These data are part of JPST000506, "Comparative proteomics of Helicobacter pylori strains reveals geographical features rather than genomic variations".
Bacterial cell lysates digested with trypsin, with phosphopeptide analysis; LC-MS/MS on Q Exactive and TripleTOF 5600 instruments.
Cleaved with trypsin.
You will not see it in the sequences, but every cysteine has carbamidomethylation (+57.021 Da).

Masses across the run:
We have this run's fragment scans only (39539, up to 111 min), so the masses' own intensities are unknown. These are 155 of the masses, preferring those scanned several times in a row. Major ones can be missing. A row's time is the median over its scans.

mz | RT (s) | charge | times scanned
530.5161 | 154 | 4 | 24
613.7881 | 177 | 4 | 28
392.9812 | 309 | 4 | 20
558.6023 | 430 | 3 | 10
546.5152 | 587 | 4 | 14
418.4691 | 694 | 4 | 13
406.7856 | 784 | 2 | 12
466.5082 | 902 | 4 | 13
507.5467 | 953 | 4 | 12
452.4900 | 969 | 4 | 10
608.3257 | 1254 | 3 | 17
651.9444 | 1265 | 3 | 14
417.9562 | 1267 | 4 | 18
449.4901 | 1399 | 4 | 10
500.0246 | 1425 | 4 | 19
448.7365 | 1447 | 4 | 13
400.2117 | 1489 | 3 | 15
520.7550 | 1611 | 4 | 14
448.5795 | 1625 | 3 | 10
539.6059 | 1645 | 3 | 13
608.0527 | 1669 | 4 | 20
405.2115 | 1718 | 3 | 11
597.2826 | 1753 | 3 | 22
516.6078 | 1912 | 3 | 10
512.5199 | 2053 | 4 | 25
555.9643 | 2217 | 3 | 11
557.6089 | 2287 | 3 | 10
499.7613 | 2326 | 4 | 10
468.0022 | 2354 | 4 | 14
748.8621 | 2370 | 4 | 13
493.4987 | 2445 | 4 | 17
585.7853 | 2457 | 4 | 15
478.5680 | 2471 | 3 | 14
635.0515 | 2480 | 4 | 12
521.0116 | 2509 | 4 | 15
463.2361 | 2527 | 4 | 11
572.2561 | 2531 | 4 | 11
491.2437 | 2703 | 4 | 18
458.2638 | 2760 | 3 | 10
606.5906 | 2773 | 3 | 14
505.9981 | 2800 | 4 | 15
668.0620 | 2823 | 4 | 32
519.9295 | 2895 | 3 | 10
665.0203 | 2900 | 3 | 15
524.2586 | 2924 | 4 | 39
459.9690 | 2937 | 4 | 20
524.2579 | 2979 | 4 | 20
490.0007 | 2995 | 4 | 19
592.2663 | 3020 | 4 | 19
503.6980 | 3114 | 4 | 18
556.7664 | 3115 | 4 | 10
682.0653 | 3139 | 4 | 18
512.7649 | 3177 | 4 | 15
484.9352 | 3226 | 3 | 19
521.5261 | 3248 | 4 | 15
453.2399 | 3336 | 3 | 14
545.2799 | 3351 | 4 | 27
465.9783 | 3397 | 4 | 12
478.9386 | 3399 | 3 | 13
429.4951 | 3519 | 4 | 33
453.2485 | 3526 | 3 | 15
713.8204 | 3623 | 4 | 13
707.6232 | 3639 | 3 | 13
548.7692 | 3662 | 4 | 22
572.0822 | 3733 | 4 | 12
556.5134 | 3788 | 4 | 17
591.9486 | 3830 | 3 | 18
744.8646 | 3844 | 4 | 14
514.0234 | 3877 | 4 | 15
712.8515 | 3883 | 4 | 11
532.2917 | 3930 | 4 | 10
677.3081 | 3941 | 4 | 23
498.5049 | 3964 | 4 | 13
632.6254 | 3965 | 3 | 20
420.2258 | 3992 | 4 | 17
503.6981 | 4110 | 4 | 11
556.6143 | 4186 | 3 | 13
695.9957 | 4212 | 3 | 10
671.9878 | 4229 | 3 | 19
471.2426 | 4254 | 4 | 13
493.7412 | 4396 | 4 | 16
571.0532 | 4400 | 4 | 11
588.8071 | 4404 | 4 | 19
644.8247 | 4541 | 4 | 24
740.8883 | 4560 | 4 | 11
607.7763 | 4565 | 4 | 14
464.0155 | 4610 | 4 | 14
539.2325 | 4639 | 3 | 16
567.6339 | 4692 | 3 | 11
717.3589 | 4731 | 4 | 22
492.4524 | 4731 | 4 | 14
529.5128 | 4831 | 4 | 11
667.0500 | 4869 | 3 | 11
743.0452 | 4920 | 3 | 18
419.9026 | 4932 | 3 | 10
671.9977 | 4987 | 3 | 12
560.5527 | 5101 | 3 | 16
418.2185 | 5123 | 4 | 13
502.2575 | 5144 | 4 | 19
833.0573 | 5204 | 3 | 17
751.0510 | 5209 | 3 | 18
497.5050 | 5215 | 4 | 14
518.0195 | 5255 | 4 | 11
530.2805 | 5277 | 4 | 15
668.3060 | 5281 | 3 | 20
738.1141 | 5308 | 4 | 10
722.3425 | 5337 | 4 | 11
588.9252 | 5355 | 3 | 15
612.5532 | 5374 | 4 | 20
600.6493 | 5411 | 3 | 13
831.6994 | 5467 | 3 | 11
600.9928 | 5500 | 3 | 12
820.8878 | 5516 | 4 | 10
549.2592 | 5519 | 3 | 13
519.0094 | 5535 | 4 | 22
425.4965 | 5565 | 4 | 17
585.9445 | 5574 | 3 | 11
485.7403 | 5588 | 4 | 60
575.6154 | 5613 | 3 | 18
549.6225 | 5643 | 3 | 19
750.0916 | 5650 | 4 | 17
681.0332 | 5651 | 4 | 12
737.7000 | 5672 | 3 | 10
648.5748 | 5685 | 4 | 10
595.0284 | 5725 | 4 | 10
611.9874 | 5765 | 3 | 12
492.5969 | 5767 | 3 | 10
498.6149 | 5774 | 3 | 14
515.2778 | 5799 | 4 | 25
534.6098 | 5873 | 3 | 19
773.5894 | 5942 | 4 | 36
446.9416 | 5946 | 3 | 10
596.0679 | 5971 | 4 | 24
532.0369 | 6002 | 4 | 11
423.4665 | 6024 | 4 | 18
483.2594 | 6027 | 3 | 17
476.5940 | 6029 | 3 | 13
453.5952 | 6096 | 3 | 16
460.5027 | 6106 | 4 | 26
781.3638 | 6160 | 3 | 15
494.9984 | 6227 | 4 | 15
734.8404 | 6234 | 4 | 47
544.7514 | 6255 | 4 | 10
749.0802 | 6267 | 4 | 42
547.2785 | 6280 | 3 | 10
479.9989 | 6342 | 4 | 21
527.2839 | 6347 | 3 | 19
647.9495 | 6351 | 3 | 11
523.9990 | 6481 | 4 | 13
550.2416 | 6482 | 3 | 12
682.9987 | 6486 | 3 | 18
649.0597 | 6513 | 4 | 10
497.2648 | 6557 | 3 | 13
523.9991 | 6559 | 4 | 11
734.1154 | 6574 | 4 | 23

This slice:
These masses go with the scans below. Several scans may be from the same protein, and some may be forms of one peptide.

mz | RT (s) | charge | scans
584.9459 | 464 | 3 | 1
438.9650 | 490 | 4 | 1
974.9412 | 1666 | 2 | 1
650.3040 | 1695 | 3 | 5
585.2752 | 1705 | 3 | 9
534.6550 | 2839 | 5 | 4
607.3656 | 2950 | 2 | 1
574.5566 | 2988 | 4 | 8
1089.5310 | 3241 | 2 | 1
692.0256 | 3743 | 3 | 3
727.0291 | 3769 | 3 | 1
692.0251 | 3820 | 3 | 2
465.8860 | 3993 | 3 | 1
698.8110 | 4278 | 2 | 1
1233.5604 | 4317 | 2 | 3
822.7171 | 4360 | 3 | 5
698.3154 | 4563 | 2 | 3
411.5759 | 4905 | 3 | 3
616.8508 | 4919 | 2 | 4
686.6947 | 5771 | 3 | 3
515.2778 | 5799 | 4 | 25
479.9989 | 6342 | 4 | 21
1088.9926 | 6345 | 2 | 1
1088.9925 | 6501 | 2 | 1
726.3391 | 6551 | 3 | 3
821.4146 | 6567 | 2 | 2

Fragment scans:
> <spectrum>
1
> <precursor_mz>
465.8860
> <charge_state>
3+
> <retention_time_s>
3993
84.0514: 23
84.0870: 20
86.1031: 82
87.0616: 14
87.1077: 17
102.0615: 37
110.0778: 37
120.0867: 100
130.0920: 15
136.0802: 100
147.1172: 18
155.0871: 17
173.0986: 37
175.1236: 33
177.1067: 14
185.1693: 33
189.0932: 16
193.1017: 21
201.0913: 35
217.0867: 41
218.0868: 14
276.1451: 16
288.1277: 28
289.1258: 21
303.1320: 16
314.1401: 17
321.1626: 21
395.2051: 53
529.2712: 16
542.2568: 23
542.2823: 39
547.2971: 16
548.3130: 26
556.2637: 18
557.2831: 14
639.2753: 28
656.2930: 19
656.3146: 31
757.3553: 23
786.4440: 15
Ion assignments: 395.2051 y3; 542.2823 y4; 173.0986 a2; 201.0913 b2; 175.1236 y1; 656.3146 y5; 639.2753 b6; 757.3553 y6; 321.1626 y2-NH3
Rank 1: AEAGFYTNFGYR
Confidence: high, 99%

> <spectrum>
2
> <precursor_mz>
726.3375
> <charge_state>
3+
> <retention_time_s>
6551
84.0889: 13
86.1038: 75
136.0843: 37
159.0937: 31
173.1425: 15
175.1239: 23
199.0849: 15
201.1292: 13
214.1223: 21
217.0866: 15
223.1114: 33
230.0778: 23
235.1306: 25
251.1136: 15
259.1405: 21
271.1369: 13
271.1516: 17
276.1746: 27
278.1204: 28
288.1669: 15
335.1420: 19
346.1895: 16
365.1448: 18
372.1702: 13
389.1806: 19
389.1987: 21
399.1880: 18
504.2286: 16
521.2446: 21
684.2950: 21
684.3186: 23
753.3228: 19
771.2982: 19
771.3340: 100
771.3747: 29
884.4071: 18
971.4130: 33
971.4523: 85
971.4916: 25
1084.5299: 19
Ion assignments: 771.3340 y6; 971.4523 y8; 276.1746 y2; 175.1239 y1; 684.3186 y5; 214.1223 b2; 389.1987 y3-H2O; 521.2446 y4; 259.1405 y2-NH3; 1084.5299 y9; 753.3228 y6-H2O; 365.1448 SYN internal; 884.4071 y7; 504.2286 y4-NH3; 271.1369 b3
Rank 1: VNGYINETDSISLSYNMTR
Confidence: fairly high, 85%

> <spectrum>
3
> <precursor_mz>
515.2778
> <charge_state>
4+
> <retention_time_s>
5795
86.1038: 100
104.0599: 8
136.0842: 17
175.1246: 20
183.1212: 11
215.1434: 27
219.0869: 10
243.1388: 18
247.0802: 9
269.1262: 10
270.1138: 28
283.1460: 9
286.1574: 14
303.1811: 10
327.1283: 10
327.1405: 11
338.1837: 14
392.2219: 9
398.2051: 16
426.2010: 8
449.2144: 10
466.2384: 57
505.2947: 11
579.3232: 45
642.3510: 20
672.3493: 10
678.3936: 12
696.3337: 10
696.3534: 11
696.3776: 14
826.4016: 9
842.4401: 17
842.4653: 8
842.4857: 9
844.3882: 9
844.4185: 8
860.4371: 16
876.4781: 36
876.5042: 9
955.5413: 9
Ion assignments: 466.2384 y3; 579.3232 y4; 270.1138 PGD internal; 175.1246 y1; 860.4371 y15++; 696.3776 y11++; 286.1574 y2-NH3; 678.3936 y5; 449.2144 y3-NH3; 327.1283 PGDG internal; 303.1811 y2; 876.5042 y7; 426.2010 PGDGV internal
Rank 1: GALPGDGVLMRDPTVIYQR
Confidence: fairly high, 90%

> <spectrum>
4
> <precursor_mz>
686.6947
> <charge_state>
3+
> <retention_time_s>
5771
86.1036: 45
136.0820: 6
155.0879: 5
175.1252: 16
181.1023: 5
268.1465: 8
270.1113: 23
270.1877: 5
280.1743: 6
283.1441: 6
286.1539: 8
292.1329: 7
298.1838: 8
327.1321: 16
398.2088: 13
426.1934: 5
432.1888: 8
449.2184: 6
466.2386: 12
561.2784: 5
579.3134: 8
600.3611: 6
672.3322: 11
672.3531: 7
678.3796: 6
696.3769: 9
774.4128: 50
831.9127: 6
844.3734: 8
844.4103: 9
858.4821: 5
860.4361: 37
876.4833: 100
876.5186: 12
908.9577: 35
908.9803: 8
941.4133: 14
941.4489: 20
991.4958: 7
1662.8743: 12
The same neutral mass as scan 3, at another charge and at about the same time. Shared peaks include that scan's y1, y3, y4, y5, y11++ and y15++.
Ion assignments: 876.4833 y7; 774.4128 y13++; 860.4361 y15++; 175.1252 y1; 466.2386 y3; 1662.8743 y14; 696.3769 y11++; 286.1539 y2-NH3; 908.9803 y16++; 579.3134 y4; 991.4958 y8; 831.9127 y14++; 449.2184 y3-NH3; 678.3796 y5; 858.4821 y7-H2O; 426.1934 PGDGV internal
Rank 1: GALPGDGVLMRDPTVIYQR
Confidence: high, 99%

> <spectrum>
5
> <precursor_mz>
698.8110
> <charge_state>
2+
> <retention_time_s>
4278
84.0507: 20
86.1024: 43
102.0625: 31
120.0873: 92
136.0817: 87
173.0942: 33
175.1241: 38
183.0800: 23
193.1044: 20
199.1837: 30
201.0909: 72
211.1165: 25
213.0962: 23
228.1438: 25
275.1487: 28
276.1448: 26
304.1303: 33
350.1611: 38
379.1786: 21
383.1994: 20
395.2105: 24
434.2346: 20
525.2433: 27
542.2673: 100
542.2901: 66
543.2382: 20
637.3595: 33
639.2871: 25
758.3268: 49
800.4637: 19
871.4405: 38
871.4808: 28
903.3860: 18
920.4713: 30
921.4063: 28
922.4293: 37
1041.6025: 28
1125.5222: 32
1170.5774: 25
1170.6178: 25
Compared with scan 1, this peptide measures about 0.97 Da heavier. The peaks in common include scan 1's b2, b6, y1 and y3. Moved by the same mass: that scan's y6 to 758.3268.
Ion assignments: 542.2673 y4; 201.0909 b2; 758.3268 y6; 175.1241 y1; 173.0942 a2; 1125.5222 y9; 921.4063 y7; 525.2433 y4-NH3; 639.2871 b6; 395.2105 y3; 183.0800 b2-H2O; 903.3860 y7-H2O
Rank 1: AEAGFYTN(+0.98)FGYR
Confidence: high, 98%

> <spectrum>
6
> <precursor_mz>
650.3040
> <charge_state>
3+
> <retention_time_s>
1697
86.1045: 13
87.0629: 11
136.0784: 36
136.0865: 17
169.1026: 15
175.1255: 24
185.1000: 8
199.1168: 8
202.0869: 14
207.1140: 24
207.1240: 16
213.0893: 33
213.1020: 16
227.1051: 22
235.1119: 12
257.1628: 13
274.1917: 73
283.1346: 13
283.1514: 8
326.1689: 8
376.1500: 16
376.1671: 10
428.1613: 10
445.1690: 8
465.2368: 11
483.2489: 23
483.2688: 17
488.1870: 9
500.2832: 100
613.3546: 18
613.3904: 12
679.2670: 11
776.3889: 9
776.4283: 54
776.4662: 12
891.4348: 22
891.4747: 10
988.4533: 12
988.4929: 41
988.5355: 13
Ion assignments: 500.2832 y4; 274.1917 y2; 776.4283 y6; 988.4929 y8; 136.0784 imm(Y); 213.0893 PD internal; 207.1140 a2; 175.1255 y1; 483.2489 y4-NH3; 227.1051 EP internal; 613.3546 y5; 376.1500 PDY internal; 257.1628 y2-NH3; 235.1119 b2; 679.2670 b6; 891.4747 y7; 326.1689 PEV internal; 445.1690 NSNE internal
Rank 1: AYNSNEPANPDYIPEVR
Confidence: high, 99%

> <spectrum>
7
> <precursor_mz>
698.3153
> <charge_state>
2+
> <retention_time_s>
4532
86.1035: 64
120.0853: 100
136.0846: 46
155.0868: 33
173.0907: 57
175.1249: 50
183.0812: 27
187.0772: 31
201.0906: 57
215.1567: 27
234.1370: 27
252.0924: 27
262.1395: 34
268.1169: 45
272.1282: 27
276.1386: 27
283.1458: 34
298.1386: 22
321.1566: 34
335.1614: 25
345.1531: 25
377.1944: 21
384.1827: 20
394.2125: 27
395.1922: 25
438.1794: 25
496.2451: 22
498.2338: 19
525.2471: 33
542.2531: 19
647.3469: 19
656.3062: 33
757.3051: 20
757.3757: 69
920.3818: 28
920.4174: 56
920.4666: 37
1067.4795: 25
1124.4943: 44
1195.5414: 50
The same neutral mass as scan 1, in a different charge state, but 9 min later. The peaks in common include scan 1's b2, y1 and y5.
Ion assignments: 757.3757 y6; 173.0907 a2; 201.0906 b2; 920.4174 y7; 175.1249 y1; 1195.5414 y10; 1124.4943 y9; 321.1566 y2-NH3; 525.2471 y4-NH3; 656.3062 y5; 183.0812 b2-H2O; 272.1282 b3; 395.1922 y3; 1067.4795 y8; 377.1944 y3-H2O; 542.2531 y4
Rank 1: AEAGFYTNFGYR
Confidence: high, 99%

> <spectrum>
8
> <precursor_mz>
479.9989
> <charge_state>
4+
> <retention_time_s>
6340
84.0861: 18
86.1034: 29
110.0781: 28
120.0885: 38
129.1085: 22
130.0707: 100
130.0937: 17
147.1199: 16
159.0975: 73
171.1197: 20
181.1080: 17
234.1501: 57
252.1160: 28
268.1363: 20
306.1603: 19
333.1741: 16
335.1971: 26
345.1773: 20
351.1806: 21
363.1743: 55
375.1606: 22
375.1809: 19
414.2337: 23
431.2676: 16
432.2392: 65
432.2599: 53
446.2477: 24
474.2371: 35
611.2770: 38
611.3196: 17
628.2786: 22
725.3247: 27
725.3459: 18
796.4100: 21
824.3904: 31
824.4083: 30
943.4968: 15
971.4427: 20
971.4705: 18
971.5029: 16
Ion assignments: 159.0975 y3-H2O++; 432.2392 y4; 234.1501 y2; 363.1743 b7++; 611.2770 b6; 474.2371 b5; 824.4083 b8; 335.1971 y3; 446.2477 a5; 414.2337 y4-H2O; 375.1606 b4; 351.1806 y6-H2O++; 796.4100 a8; 306.1603 b6++; 971.4705 b9; 725.3459 b7
Rank 1: PGYGVHNVFINWTPTSK
Confidence: high, 99%

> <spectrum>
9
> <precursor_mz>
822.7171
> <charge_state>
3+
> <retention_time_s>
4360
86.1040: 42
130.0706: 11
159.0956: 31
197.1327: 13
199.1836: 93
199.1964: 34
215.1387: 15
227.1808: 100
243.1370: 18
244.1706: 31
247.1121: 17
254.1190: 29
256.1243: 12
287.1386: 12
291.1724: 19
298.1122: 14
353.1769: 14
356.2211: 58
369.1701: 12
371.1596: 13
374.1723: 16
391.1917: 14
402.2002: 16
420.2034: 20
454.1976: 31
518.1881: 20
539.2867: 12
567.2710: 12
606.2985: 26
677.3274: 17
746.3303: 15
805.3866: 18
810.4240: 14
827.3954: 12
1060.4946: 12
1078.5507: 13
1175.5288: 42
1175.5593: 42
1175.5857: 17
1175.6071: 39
Ion assignments: 244.1706 y2; 606.2985 b5; 677.3274 b6; 374.1723 b3-NH3; 746.3303 b7-H2O; 391.1917 b3; 1060.4946 y10
Rank 1: QYVSQASVWQASADAPASDM(+15.99)IPK
Confidence: low, 60%

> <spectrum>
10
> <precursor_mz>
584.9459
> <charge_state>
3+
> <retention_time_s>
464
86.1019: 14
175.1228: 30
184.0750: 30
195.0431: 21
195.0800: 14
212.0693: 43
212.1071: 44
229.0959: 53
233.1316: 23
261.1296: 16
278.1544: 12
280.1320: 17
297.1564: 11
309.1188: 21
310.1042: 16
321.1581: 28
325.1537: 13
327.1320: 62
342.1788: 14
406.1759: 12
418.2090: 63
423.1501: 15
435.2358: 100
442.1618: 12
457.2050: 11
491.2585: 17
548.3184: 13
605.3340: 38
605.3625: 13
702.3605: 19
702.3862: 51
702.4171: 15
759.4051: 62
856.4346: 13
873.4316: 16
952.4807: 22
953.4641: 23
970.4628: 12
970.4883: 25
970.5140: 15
Ion assignments: 435.2358 y3; 418.2090 y3-NH3; 759.4051 y7; 327.1320 DPN internal; 229.0959 b2; 702.3862 y6; 212.1071 PN internal; 212.0693 b2-NH3; 605.3340 y5; 175.1228 y1; 321.1581 y2-NH3; 953.4641 y9-NH3; 873.4316 y8; 970.5140 y9; 342.1788 b3; 325.1537 b3-NH3; 856.4346 y8-NH3; 548.3184 y4; 442.1618 DPND internal; 457.2050 b4
Rank 1: NNIDPNDPNGPGLPYR
Confidence: high, 99%

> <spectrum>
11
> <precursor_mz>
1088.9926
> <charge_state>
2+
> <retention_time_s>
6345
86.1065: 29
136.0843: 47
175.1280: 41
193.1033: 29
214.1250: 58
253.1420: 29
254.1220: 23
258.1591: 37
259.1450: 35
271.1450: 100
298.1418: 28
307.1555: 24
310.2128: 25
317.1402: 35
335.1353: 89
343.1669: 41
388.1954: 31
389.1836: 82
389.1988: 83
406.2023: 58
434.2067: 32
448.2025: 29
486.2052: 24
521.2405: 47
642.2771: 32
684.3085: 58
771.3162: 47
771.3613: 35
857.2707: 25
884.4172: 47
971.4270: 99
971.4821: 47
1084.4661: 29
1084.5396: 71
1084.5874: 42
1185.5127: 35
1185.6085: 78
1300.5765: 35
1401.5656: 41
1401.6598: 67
Ion assignments: 271.1450 b3; 335.1353 NGY internal; 389.1988 y3-H2O; 1185.6085 y10; 1084.5396 y9; 1401.6598 y12; 214.1250 b2; 406.2023 a4; 684.3085 y5; 884.4172 y7; 521.2405 y4; 971.4821 y8; 343.1669 IND internal; 258.1591 y2-H2O; 259.1450 y2-NH3; 771.3613 y6; 1300.5765 y11; 642.2771 y11-NH3++; 434.2067 b4; 254.1220 b3-NH3
Rank 1: VNGYINDTDTISLSYNMTR
Confidence: high, 99%

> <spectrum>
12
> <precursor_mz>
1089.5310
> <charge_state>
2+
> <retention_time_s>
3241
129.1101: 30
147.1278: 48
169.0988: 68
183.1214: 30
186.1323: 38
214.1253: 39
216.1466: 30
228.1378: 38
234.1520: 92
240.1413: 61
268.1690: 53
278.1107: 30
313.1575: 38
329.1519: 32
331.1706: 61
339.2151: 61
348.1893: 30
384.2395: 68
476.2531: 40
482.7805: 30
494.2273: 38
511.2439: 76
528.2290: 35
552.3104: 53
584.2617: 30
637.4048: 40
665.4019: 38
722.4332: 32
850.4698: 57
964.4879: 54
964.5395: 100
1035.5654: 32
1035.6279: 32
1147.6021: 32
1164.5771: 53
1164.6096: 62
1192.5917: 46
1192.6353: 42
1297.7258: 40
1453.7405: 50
Ion assignments: 964.5395 b9; 234.1520 y2; 511.2439 y4; 169.0988 PA internal; 384.2395 b3; 331.1706 y3-NH3; 850.4698 b8; 964.4879 b17-NH3++; 552.3104 b5; 1453.7405 b13; 1192.6353 b11; 228.1378 b2; 494.2273 y4-NH3; 665.4019 b6; 329.1519 NVD internal; 722.4332 b7; 278.1107 YN internal; 348.1893 y3; 482.7805 b9++
Rank 1: NLRPAIGQNVEFNVDYNSK
Confidence: high, 99%

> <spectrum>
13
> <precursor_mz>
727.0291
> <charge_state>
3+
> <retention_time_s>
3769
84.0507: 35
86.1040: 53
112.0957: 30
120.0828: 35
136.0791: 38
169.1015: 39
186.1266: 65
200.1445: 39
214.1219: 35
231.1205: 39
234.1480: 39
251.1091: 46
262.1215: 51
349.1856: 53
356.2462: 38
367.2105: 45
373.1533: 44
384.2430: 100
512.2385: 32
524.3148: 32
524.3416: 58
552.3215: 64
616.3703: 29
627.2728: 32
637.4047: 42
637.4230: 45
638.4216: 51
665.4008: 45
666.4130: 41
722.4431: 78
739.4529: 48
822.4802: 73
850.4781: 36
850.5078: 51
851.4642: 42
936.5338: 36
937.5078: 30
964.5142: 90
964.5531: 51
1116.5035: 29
Relative to scan 12, the neutral mass is about 1.02 Da heavier. The peaks in common include that scan's b3, b5, b6, b7, b8 and y2.
Ion assignments: 384.2430 b3; 964.5142 b9; 722.4431 b7; 186.1266 NV-CO internal; 552.3215 b5; 524.3416 a5; 349.1856 y3; 262.1215 FN internal; 637.4230 a6; 665.4008 b6; 367.2105 b3-NH3; 200.1445 a2; 234.1480 y2; 169.1015 PA internal; 136.0791 imm(Y); 356.2462 a3; 850.4781 b8; 120.0828 imm(F); 214.1219 NV internal; 627.2728 y5; 512.2385 y4; 1116.5035 y9
Rank 1: NLRPAIGQNVEFNVDYN(+0.98)SK
Confidence: high, 98%

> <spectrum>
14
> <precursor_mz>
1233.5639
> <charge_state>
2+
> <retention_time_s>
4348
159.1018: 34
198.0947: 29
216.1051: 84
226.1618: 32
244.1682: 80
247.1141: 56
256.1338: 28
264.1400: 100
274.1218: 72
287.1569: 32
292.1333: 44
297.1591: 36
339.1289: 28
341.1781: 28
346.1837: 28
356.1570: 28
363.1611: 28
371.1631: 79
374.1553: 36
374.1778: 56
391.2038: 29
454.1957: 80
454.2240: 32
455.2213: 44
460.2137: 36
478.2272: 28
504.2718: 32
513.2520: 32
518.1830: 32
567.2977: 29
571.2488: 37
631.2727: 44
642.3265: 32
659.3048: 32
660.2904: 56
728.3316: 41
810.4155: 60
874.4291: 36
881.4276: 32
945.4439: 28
Ion assignments: 264.1400 a2; 244.1682 y2; 274.1218 b2-H2O; 374.1778 b3-NH3; 660.2904 b6-NH3; 292.1333 b2; 631.2727 PASDM(+15.99)I internal; 460.2137 b4-H2O; 874.4291 y8; 504.2718 y4; 518.1830 PASDM(+15.99) internal; 659.3048 b6-H2O; 391.2038 b3; 478.2272 b4; 945.4439 y9
Rank 1: QYVSQASVWQASADAPASDM(+15.99)IPK
Confidence: fairly high, 90%

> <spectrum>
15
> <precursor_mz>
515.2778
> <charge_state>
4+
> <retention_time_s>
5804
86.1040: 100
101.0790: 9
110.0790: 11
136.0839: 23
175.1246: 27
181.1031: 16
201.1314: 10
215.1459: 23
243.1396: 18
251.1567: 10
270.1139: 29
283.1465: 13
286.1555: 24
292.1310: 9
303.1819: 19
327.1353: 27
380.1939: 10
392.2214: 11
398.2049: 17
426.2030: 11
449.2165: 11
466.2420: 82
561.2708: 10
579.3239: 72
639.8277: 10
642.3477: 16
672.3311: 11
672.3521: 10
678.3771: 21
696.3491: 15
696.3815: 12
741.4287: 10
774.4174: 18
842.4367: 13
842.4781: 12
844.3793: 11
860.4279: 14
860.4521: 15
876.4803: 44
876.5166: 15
Same precursor as scan 3 and at about the same time. Shared peaks include that scan's y1, y2, y3, y4, y5, y11++ and y15++.
Ion assignments: 466.2420 y3; 579.3239 y4; 876.4803 y7; 327.1353 PGDG internal; 175.1246 y1; 286.1555 y2-NH3; 678.3771 y5; 303.1819 y2; 774.4174 y13++; 860.4521 y15++; 696.3815 y11++; 449.2165 y3-NH3; 426.2030 PGDGV internal; 639.8277 y10++; 292.1310 YQ internal
Rank 1: GALPGDGVLMRDPTVIYQR
Confidence: high, 99%

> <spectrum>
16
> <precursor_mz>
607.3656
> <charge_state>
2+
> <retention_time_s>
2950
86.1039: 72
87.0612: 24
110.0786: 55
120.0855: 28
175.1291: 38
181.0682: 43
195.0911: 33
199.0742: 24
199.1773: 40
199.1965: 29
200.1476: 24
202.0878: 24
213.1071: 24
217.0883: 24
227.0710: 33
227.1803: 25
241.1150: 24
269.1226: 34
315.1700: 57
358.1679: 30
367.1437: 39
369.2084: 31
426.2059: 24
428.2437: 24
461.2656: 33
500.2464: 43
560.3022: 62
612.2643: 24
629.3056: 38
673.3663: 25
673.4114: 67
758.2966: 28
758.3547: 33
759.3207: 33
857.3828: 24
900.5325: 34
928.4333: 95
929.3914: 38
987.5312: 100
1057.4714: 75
Ion assignments: 987.5312 y10; 673.4114 y7; 560.3022 y6; 315.1700 y3-H2O; 199.1773 a2; 900.5325 y9; 227.1803 b2; 428.2437 b4
Rank 1: ILSNLIVGAGTR
Confidence: fairly high, 90%

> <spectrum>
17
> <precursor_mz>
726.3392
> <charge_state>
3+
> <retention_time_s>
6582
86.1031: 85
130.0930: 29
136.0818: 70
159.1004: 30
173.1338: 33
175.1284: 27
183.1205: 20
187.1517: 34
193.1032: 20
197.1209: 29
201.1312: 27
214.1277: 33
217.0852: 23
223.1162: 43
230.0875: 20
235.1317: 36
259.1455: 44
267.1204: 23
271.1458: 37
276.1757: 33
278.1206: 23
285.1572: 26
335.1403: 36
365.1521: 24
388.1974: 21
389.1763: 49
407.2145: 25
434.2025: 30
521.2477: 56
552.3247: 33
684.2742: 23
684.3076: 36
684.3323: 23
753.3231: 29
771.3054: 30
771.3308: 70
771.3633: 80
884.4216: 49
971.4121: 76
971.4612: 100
The same neutral mass as scan 11, in a different charge state, but 4 min later. The peaks in common include scan 11's b3, b4, y4, y5, y7 and y8.
Ion assignments: 971.4612 y8; 771.3308 y6; 521.2477 y4; 884.4216 y7; 259.1455 y2-NH3; 271.1458 b3; 335.1403 NGY internal; 684.3076 y5; 276.1757 y2; 434.2025 b4; 753.3231 y6-H2O; 407.2145 y3
Rank 1: VNGYINDTDTISLSYNMTR
Confidence: low, 50%
Alternatives: VNGYINETDSISLSYNMTR [low, 50%]
Another sequence also explains some of the peaks.

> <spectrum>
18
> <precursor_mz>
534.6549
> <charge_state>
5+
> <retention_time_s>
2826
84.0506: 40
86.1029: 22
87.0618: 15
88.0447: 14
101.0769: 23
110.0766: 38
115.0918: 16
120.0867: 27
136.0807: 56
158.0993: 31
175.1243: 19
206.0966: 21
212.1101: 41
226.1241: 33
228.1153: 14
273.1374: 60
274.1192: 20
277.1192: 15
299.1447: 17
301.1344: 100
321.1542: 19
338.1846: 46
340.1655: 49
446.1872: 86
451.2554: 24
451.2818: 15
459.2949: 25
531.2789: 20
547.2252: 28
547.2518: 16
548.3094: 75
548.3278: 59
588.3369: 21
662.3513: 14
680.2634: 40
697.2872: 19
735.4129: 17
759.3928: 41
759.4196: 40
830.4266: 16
Ion assignments: 301.1344 b2; 446.1872 b3-H2O; 273.1374 a2; 548.3278 y4; 340.1655 PQN internal; 338.1846 y2; 680.2634 b5; 759.4196 y6; 226.1241 PQ internal; 158.0993 y1-NH3; 547.2252 b4-H2O; 451.2554 y3; 531.2789 y4-NH3; 274.1192 b4-H2O++; 175.1243 y1; 321.1542 y2-NH3; 830.4266 y7; 662.3513 y5
Rank 1: HYYTDQSSQYPQNLNAPNPLYR
Confidence: fairly high, 90%

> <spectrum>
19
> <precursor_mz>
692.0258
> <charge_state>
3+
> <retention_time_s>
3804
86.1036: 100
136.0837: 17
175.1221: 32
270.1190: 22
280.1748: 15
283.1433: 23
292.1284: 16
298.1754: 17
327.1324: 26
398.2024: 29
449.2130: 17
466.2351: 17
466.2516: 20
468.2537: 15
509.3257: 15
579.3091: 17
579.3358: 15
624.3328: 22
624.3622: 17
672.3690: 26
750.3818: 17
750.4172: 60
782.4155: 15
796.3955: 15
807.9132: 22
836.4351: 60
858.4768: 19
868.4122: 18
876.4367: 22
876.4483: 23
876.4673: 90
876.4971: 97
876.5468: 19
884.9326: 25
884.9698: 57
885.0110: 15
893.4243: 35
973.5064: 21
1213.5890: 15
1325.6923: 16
Compared with scan 3, this peptide measures about 15.97 Da heavier. Shared peaks include scan 3's y1, y3, y4 and y7. Moved by the same mass, divided by the ion's charge: scan 3's y15++ to 868.4122.
Ion assignments: 876.4971 y7; 750.4172 y13-CH4SO++; 836.4351 y15-CH4SO++; 175.1221 y1; 327.1324 PGDG internal; 973.5064 y17++; 858.4768 y7-H2O; 868.4122 y15++; 449.2130 y3-NH3; 466.2351 y3; 298.1754 PTV internal; 782.4155 y13++; 579.3358 y4; 796.3955 b16-NH3++
Rank 1: GALPGDGVLM(+15.99)RDPTVIYQR
Confidence: fairly high, 90%

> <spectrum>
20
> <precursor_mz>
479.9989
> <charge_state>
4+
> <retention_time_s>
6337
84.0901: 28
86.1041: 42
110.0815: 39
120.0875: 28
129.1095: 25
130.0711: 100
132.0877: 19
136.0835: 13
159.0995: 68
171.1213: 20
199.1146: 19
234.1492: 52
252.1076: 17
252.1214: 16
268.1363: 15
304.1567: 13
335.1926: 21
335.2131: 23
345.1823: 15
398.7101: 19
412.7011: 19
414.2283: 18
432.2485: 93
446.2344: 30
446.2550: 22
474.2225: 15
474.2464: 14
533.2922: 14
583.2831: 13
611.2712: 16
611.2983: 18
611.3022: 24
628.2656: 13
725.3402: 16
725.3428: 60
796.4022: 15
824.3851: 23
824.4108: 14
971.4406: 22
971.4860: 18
Same precursor as scan 8 and at about the same time. The peaks in common include scan 8's b5, b7, b8, b9, y2, y3 and y4.
Ion assignments: 432.2485 y4; 159.0995 y3-H2O++; 234.1492 y2; 335.1926 y3; 412.7011 b8++; 414.2283 y4-H2O; 971.4860 b9; 611.2983 b6; 725.3402 b7; 824.4108 b8; 533.2922 y5; 474.2464 b5
Rank 1: PGYGVHNVFINWTPTSK
Confidence: high, 99%

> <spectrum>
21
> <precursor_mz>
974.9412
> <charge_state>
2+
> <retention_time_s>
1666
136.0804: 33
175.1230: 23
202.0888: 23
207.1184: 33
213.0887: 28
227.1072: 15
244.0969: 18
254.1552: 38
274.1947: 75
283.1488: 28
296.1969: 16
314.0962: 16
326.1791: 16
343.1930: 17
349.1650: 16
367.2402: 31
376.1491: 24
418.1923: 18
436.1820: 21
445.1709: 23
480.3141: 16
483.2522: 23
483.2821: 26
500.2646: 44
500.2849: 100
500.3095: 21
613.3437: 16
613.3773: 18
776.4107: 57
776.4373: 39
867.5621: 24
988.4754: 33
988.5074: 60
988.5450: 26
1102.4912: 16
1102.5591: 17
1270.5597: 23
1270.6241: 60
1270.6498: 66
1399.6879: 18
Same neutral mass as scan 6, in a different charge state. Recurring here: that scan's y1, y2, y4, y6 and y8.
Ion assignments: 500.2849 y4; 274.1947 y2; 1270.6498 y11; 988.5074 y8; 776.4373 y6; 207.1184 a2; 213.0887 PD internal; 376.1491 PDY internal; 445.1709 NSNE internal; 175.1230 y1; 483.2522 y4-NH3; 436.1820 b4; 1399.6879 y12; 244.0969 NE internal; 613.3773 y5; 1102.5591 y9; 349.1650 b3; 227.1072 EP internal
Rank 1: AYNSNEPANPDYIPEVR
Confidence: high, 99%

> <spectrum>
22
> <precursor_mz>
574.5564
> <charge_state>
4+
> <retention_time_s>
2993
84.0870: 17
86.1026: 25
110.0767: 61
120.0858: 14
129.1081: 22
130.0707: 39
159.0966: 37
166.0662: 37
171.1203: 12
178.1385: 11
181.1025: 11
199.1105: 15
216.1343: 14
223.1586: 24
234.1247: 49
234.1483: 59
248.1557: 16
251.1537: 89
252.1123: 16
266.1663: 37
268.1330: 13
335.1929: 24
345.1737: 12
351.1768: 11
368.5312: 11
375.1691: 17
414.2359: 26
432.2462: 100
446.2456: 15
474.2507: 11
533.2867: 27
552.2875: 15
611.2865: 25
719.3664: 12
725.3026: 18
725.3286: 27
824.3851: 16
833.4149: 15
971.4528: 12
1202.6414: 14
Against scan 8, this peptide measures about 378.23 Da heavier. Shared peaks include scan 8's y2, y3 and y4. Shifted by that mass, divided by the ion's charge: scan 8's b7++ to 552.2875 (b10++ here), b8 to 1202.6414 (b11 here).
Ion assignments: 432.2462 y4; 251.1537 b2; 234.1483 y2; 266.1663 HK internal; 159.0966 y3-H2O++; 533.2867 y5; 414.2359 y4-H2O; 611.2865 PGYGVH internal; 223.1586 a2; 335.1929 y3; 375.1691 PGYG internal; 252.1123 HN internal; 552.2875 b10++; 199.1105 TP internal; 446.2456 KPGY internal; 833.4149 y7; 1202.6414 b11; 216.1343 y2-H2O; 719.3664 y6; 368.5312 b10+++; 351.1768 y6-H2O++
Rank 1: IHKPGYGVHNVFINWTPTSK
Confidence: fairly high, 90%

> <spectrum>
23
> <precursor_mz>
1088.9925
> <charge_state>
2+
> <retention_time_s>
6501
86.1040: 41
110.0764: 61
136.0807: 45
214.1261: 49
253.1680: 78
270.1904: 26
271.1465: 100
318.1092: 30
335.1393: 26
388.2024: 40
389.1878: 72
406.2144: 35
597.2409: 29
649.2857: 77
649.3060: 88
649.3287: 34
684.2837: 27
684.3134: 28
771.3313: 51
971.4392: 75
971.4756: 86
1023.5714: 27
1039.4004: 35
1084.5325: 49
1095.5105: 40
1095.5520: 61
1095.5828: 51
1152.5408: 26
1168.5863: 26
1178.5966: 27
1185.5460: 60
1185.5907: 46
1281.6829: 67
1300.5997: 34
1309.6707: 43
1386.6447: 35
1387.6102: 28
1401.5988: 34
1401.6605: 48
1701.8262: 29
Same precursor as scan 11, but 3 min later. The peaks in common include scan 11's b2, b3, y5, y8, y9, y10, y11 and y12.
Ion assignments: 271.1465 b3; 971.4756 y8; 389.1878 y3-H2O; 771.3313 y6; 214.1261 b2; 1084.5325 y9; 1401.6605 y12; 1185.5907 y10; 1300.5997 y11; 684.3134 y5; 335.1393 NGY internal; 1168.5863 y10-NH3
Rank 1: VNGYINDTDTISLSYNMTR
Confidence: high, 99%

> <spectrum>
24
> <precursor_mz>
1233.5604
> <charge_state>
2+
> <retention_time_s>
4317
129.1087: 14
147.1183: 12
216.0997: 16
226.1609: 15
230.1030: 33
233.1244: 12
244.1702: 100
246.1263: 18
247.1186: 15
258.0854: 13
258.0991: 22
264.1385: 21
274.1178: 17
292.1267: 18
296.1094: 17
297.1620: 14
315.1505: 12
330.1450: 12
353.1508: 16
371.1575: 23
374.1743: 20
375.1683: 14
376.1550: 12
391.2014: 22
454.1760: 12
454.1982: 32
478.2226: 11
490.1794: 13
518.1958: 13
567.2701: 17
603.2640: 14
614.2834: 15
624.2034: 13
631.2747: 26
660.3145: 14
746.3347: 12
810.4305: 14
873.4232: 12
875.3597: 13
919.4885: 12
The same precursor as scan 14. Recurring here: scan 14's b2, b3, b4 and y2.
Ion assignments: 244.1702 y2; 631.2747 PASDM(+15.99)I internal; 371.1575 PASD internal; 391.2014 b3; 264.1385 a2; 374.1743 b3-NH3; 292.1267 b2; 274.1178 b2-H2O; 226.1609 y2-H2O; 660.3145 b6-NH3; 518.1958 PASDM(+15.99) internal; 376.1550 DM(+15.99)I internal; 147.1183 y1; 746.3347 b7-H2O; 478.2226 b4
Rank 1: QYVSQASVWQASADAPASDM(+15.99)IPK
Confidence: low, 60%

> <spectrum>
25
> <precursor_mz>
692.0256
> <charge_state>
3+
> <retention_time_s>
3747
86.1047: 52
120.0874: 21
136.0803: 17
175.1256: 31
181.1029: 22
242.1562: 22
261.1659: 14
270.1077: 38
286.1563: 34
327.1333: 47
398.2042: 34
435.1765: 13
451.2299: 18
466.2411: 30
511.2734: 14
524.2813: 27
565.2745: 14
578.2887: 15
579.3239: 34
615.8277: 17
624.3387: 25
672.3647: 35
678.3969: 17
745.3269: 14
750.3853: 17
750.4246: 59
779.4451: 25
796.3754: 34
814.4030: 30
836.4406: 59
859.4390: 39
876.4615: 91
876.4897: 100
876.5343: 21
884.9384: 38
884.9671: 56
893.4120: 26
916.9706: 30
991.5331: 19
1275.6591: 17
The same precursor as scan 19. Shared peaks include that scan's y1, y3, y4 and y7.
Ion assignments: 876.4897 y7; 884.9671 y16-CH4SO++; 327.1333 PGDG internal; 859.4390 y7-NH3; 270.1077 PGD internal; 286.1563 y2-NH3; 579.3239 y4; 175.1256 y1; 466.2411 y3; 916.9706 y16++; 779.4451 y6; 242.1562 b3; 991.5331 y8; 678.3969 y5; 511.2734 b6
Rank 1: GALPGDGVLM(+15.99)RDPTVIYQR
Confidence: fairly high, 90%

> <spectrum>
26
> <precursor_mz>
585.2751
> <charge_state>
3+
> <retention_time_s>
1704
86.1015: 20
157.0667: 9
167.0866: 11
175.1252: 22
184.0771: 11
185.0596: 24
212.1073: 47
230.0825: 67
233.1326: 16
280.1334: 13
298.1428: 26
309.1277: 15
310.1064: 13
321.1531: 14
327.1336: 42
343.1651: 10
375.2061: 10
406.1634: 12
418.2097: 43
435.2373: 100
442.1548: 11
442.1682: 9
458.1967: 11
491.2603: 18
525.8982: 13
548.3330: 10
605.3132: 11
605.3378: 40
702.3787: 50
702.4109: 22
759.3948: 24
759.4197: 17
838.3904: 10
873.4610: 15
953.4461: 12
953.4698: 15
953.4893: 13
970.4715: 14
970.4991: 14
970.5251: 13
Relative to scan 10, the neutral mass is about 0.99 Da heavier. The peaks in common include scan 10's y1, y3, y5, y6, y7 and y9. Moved by the same mass: that scan's b2 to 230.0825, b3 to 343.1651, b4 to 458.1967.
Ion assignments: 435.2373 y3; 230.0825 b2; 702.3787 y6; 212.1073 PN internal; 418.2097 y3-NH3; 327.1336 DPN internal; 605.3378 y5; 175.1252 y1; 759.4197 y7; 873.4610 y8; 970.4991 y9; 321.1531 y2-NH3; 953.4893 y9-NH3; 442.1548 DPND internal; 458.1967 b4; 343.1651 b3; 548.3330 y4
Rank 1: NN(+0.98)IDPNDPNGPGLPYR
Confidence: low, 60%
Alternatives: N(+0.98)NIDPNDPNGPGLPYR [very low, 35%]
Positional isomers that this scan does not fully resolve.

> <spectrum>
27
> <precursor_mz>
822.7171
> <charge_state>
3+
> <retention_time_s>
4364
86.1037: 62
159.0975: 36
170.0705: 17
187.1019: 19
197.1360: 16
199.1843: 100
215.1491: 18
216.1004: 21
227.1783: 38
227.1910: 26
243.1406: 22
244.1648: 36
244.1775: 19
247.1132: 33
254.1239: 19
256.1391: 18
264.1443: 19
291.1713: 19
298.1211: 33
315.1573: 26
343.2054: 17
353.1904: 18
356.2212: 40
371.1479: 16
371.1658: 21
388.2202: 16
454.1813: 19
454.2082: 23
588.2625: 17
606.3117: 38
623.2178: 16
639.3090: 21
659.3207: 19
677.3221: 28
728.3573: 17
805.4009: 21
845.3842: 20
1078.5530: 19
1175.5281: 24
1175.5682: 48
Ion assignments: 606.3117 b5; 244.1648 y2; 677.3221 b6; 845.3842 b8-H2O; 659.3207 b6-H2O; 264.1443 a2; 588.2625 b5-H2O
Rank 1: QYVSQASVWQASADAPASDM(+15.99)IPK
Confidence: low, 60%

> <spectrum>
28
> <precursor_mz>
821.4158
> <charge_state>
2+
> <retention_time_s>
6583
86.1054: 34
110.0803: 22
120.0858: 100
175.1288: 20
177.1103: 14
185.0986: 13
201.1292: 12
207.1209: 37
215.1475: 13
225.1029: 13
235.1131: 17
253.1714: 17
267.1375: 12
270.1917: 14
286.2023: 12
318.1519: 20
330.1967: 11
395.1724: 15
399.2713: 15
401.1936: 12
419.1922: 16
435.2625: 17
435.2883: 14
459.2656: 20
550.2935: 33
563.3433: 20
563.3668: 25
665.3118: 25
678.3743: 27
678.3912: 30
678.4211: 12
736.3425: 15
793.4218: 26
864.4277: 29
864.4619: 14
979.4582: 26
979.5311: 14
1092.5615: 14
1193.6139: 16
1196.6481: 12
Ion assignments: 550.2935 b5; 678.3912 y5; 793.4218 y6; 979.4582 y8; 563.3668 y4; 1193.6139 y10; 399.2713 y3-NH3; 1092.5615 y9; 864.4619 y7; 201.1292 b2
Rank 1: LSFTTIDAN(+0.98)DFLRK
Confidence: high, 99%

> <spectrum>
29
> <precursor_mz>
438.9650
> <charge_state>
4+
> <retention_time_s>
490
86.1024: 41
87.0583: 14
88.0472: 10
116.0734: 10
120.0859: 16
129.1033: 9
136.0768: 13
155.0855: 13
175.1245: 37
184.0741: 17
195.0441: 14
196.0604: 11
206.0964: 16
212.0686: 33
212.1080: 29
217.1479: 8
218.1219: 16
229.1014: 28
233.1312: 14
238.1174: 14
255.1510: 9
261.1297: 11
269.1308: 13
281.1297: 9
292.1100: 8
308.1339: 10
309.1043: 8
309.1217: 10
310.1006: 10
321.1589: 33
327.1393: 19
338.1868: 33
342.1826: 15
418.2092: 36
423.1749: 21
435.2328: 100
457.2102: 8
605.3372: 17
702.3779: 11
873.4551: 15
The same neutral mass as scan 10, in a different charge state and at about the same time. Recurring here: scan 10's b2, b3, b4, y1, y3, y5 and y6.
Ion assignments: 435.2328 y3; 175.1245 y1; 418.2092 y3-NH3; 321.1589 y2-NH3; 338.1868 y2; 212.0686 b2-NH3; 212.1080 PN internal; 229.1014 b2; 605.3372 y5; 218.1219 y3++; 873.4551 y8; 342.1826 b3; 87.0583 a1; 233.1312 PY-CO internal; 155.0855 GP internal; 136.0768 imm(Y); 269.1308 PNG internal; 702.3779 y6; 261.1297 PY internal; 457.2102 b4
Rank 1: NNIDPNDPNGPGLPYR
Confidence: high, 99%

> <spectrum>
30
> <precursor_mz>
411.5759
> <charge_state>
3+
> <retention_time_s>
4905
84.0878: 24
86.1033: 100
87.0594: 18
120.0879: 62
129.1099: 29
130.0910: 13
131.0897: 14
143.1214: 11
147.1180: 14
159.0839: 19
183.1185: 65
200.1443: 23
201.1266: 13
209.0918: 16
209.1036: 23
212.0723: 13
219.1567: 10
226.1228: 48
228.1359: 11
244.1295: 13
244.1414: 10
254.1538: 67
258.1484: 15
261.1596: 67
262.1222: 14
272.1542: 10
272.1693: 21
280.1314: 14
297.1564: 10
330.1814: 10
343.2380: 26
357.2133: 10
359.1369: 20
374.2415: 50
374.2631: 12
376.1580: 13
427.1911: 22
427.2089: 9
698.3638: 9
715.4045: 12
Ion assignments: 254.1538 b3-H2O; 261.1596 y2; 183.1185 b2-H2O; 374.2415 y3; 258.1484 SAV internal; 147.1180 y1; 130.0910 y1-NH3; 201.1266 b2; 244.1295 y2-NH3; 715.4045 y6; 272.1542 b3; 357.2133 y3-NH3; 698.3638 y6-NH3
Rank 1: ISAVFNNILNK
Confidence: high, 99%

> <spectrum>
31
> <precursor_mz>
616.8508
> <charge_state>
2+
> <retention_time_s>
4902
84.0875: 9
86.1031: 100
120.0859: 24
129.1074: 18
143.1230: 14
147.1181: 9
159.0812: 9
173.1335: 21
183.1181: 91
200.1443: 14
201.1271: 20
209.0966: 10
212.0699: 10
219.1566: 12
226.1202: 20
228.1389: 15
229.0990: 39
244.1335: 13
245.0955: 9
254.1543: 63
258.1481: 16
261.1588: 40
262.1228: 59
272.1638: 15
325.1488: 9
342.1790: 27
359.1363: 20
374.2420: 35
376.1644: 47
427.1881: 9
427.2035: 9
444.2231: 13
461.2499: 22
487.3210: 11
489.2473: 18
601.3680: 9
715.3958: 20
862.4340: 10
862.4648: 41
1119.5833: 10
The same neutral mass as scan 30, at another charge and at about the same time. Shared peaks include scan 30's b2, y1, y2, y3 and y6.
Ion assignments: 183.1181 b2-H2O; 254.1543 b3-H2O; 262.1228 FN internal; 376.1644 FNN internal; 862.4648 y7; 261.1588 y2; 374.2420 y3; 342.1790 NNI internal; 173.1335 a2; 715.3958 y6; 201.1271 b2; 489.2473 FNNI internal; 258.1481 SAV internal; 228.1389 NI internal; 272.1638 b3; 200.1443 NI-CO internal; 244.1335 y2-NH3; 487.3210 y4; 1119.5833 y10; 147.1181 y1; 601.3680 y5
Rank 1: ISAVFNNILNK
Confidence: high, 99%

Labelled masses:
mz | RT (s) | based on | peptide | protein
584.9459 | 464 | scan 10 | NNIDPNDPNGPGLPYR | TonB-dependent receptor (A0AB36KEU0)
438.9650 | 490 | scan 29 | NNIDPNDPNGPGLPYR | TonB-dependent receptor (A0AB36KEU0)
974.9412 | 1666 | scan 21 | AYNSNEPANPDYIPEVR | a variant or close relative of TonB-dependent receptor (A0AB36KEU0)
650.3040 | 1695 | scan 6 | AYNSNEPANPDYIPEVR | a variant or close relative of TonB-dependent receptor (A0AB36KEU0)
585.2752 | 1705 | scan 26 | NN(+0.98)IDPNDPNGPGLPYR (site uncertain) | TonB-dependent receptor (A0AB36KEU0)
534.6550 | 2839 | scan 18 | HYYTDQSSQYPQNLNAPNPLYR | TonB-dependent receptor (A0AB36KEU0)
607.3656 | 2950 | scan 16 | ILSNLIVGAGTR | TonB-dependent receptor (A0AB36KEU0)
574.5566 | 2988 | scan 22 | IHKPGYGVHNVFINWTPTSK | TonB-dependent receptor (A0AB36KEU0)
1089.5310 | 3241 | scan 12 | NLRPAIGQNVEFNVDYNSK | TonB-dependent receptor (A0AB36KEU0)
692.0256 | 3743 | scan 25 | GALPGDGVLM(+15.99)RDPTVIYQR | TonB-dependent receptor (A0AB36KEU0)
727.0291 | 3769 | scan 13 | NLRPAIGQNVEFNVDYN(+0.98)SK | TonB-dependent receptor (A0AB36KEU0)
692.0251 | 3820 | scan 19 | GALPGDGVLM(+15.99)RDPTVIYQR | TonB-dependent receptor (A0AB36KEU0)
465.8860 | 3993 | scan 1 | AEAGFYTNFGYR | TonB-dependent receptor (A0AB36KEU0)
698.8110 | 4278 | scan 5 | AEAGFYTN(+0.98)FGYR | TonB-dependent receptor (A0AB36KEU0)
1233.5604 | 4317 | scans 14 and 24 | QYVSQASVWQASADAPASDM(+15.99)IPK | TonB-dependent receptor (A0AB36KEU0)
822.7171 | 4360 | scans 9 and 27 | QYVSQASVWQASADAPASDM(+15.99)IPK (uncertain) | TonB-dependent receptor (A0AB36KEU0), if the peptide is right
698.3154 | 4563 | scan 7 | AEAGFYTNFGYR | TonB-dependent receptor (A0AB36KEU0)
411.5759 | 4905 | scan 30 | ISAVFNNILNK | TonB-dependent receptor (A0AB36KEU0)
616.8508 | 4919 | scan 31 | ISAVFNNILNK | TonB-dependent receptor (A0AB36KEU0)
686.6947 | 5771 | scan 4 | GALPGDGVLMRDPTVIYQR | TonB-dependent receptor (A0AB36KEU0)
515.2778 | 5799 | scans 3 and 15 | GALPGDGVLMRDPTVIYQR | TonB-dependent receptor (A0AB36KEU0)
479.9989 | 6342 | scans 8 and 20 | PGYGVHNVFINWTPTSK | TonB-dependent receptor (A0AB36KEU0)
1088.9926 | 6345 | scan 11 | VNGYINDTDTISLSYNMTR | TonB-dependent receptor (A0AB36KEU0)
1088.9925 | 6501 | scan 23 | VNGYINDTDTISLSYNMTR | TonB-dependent receptor (A0AB36KEU0)
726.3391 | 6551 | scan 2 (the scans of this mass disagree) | VNGYINETDSISLSYNMTR | -
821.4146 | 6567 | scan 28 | LSFTTIDAN(+0.98)DFLRK | TonB-dependent receptor (A0AB36KEU0)

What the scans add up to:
- Scans 1, 3, 4, 5, 6, 7, 8, 10, 11, 12, 13, 14, 15, 16, 18, 19, 20, 21, 22, 23, 25, 26, 28, 29, 30 and 31: 13 peptides of TonB-dependent receptor (B0X41_01930, A0AB36KEU0) or of its close relatives. Scans 9, 17, 24 and 27 may belong here too.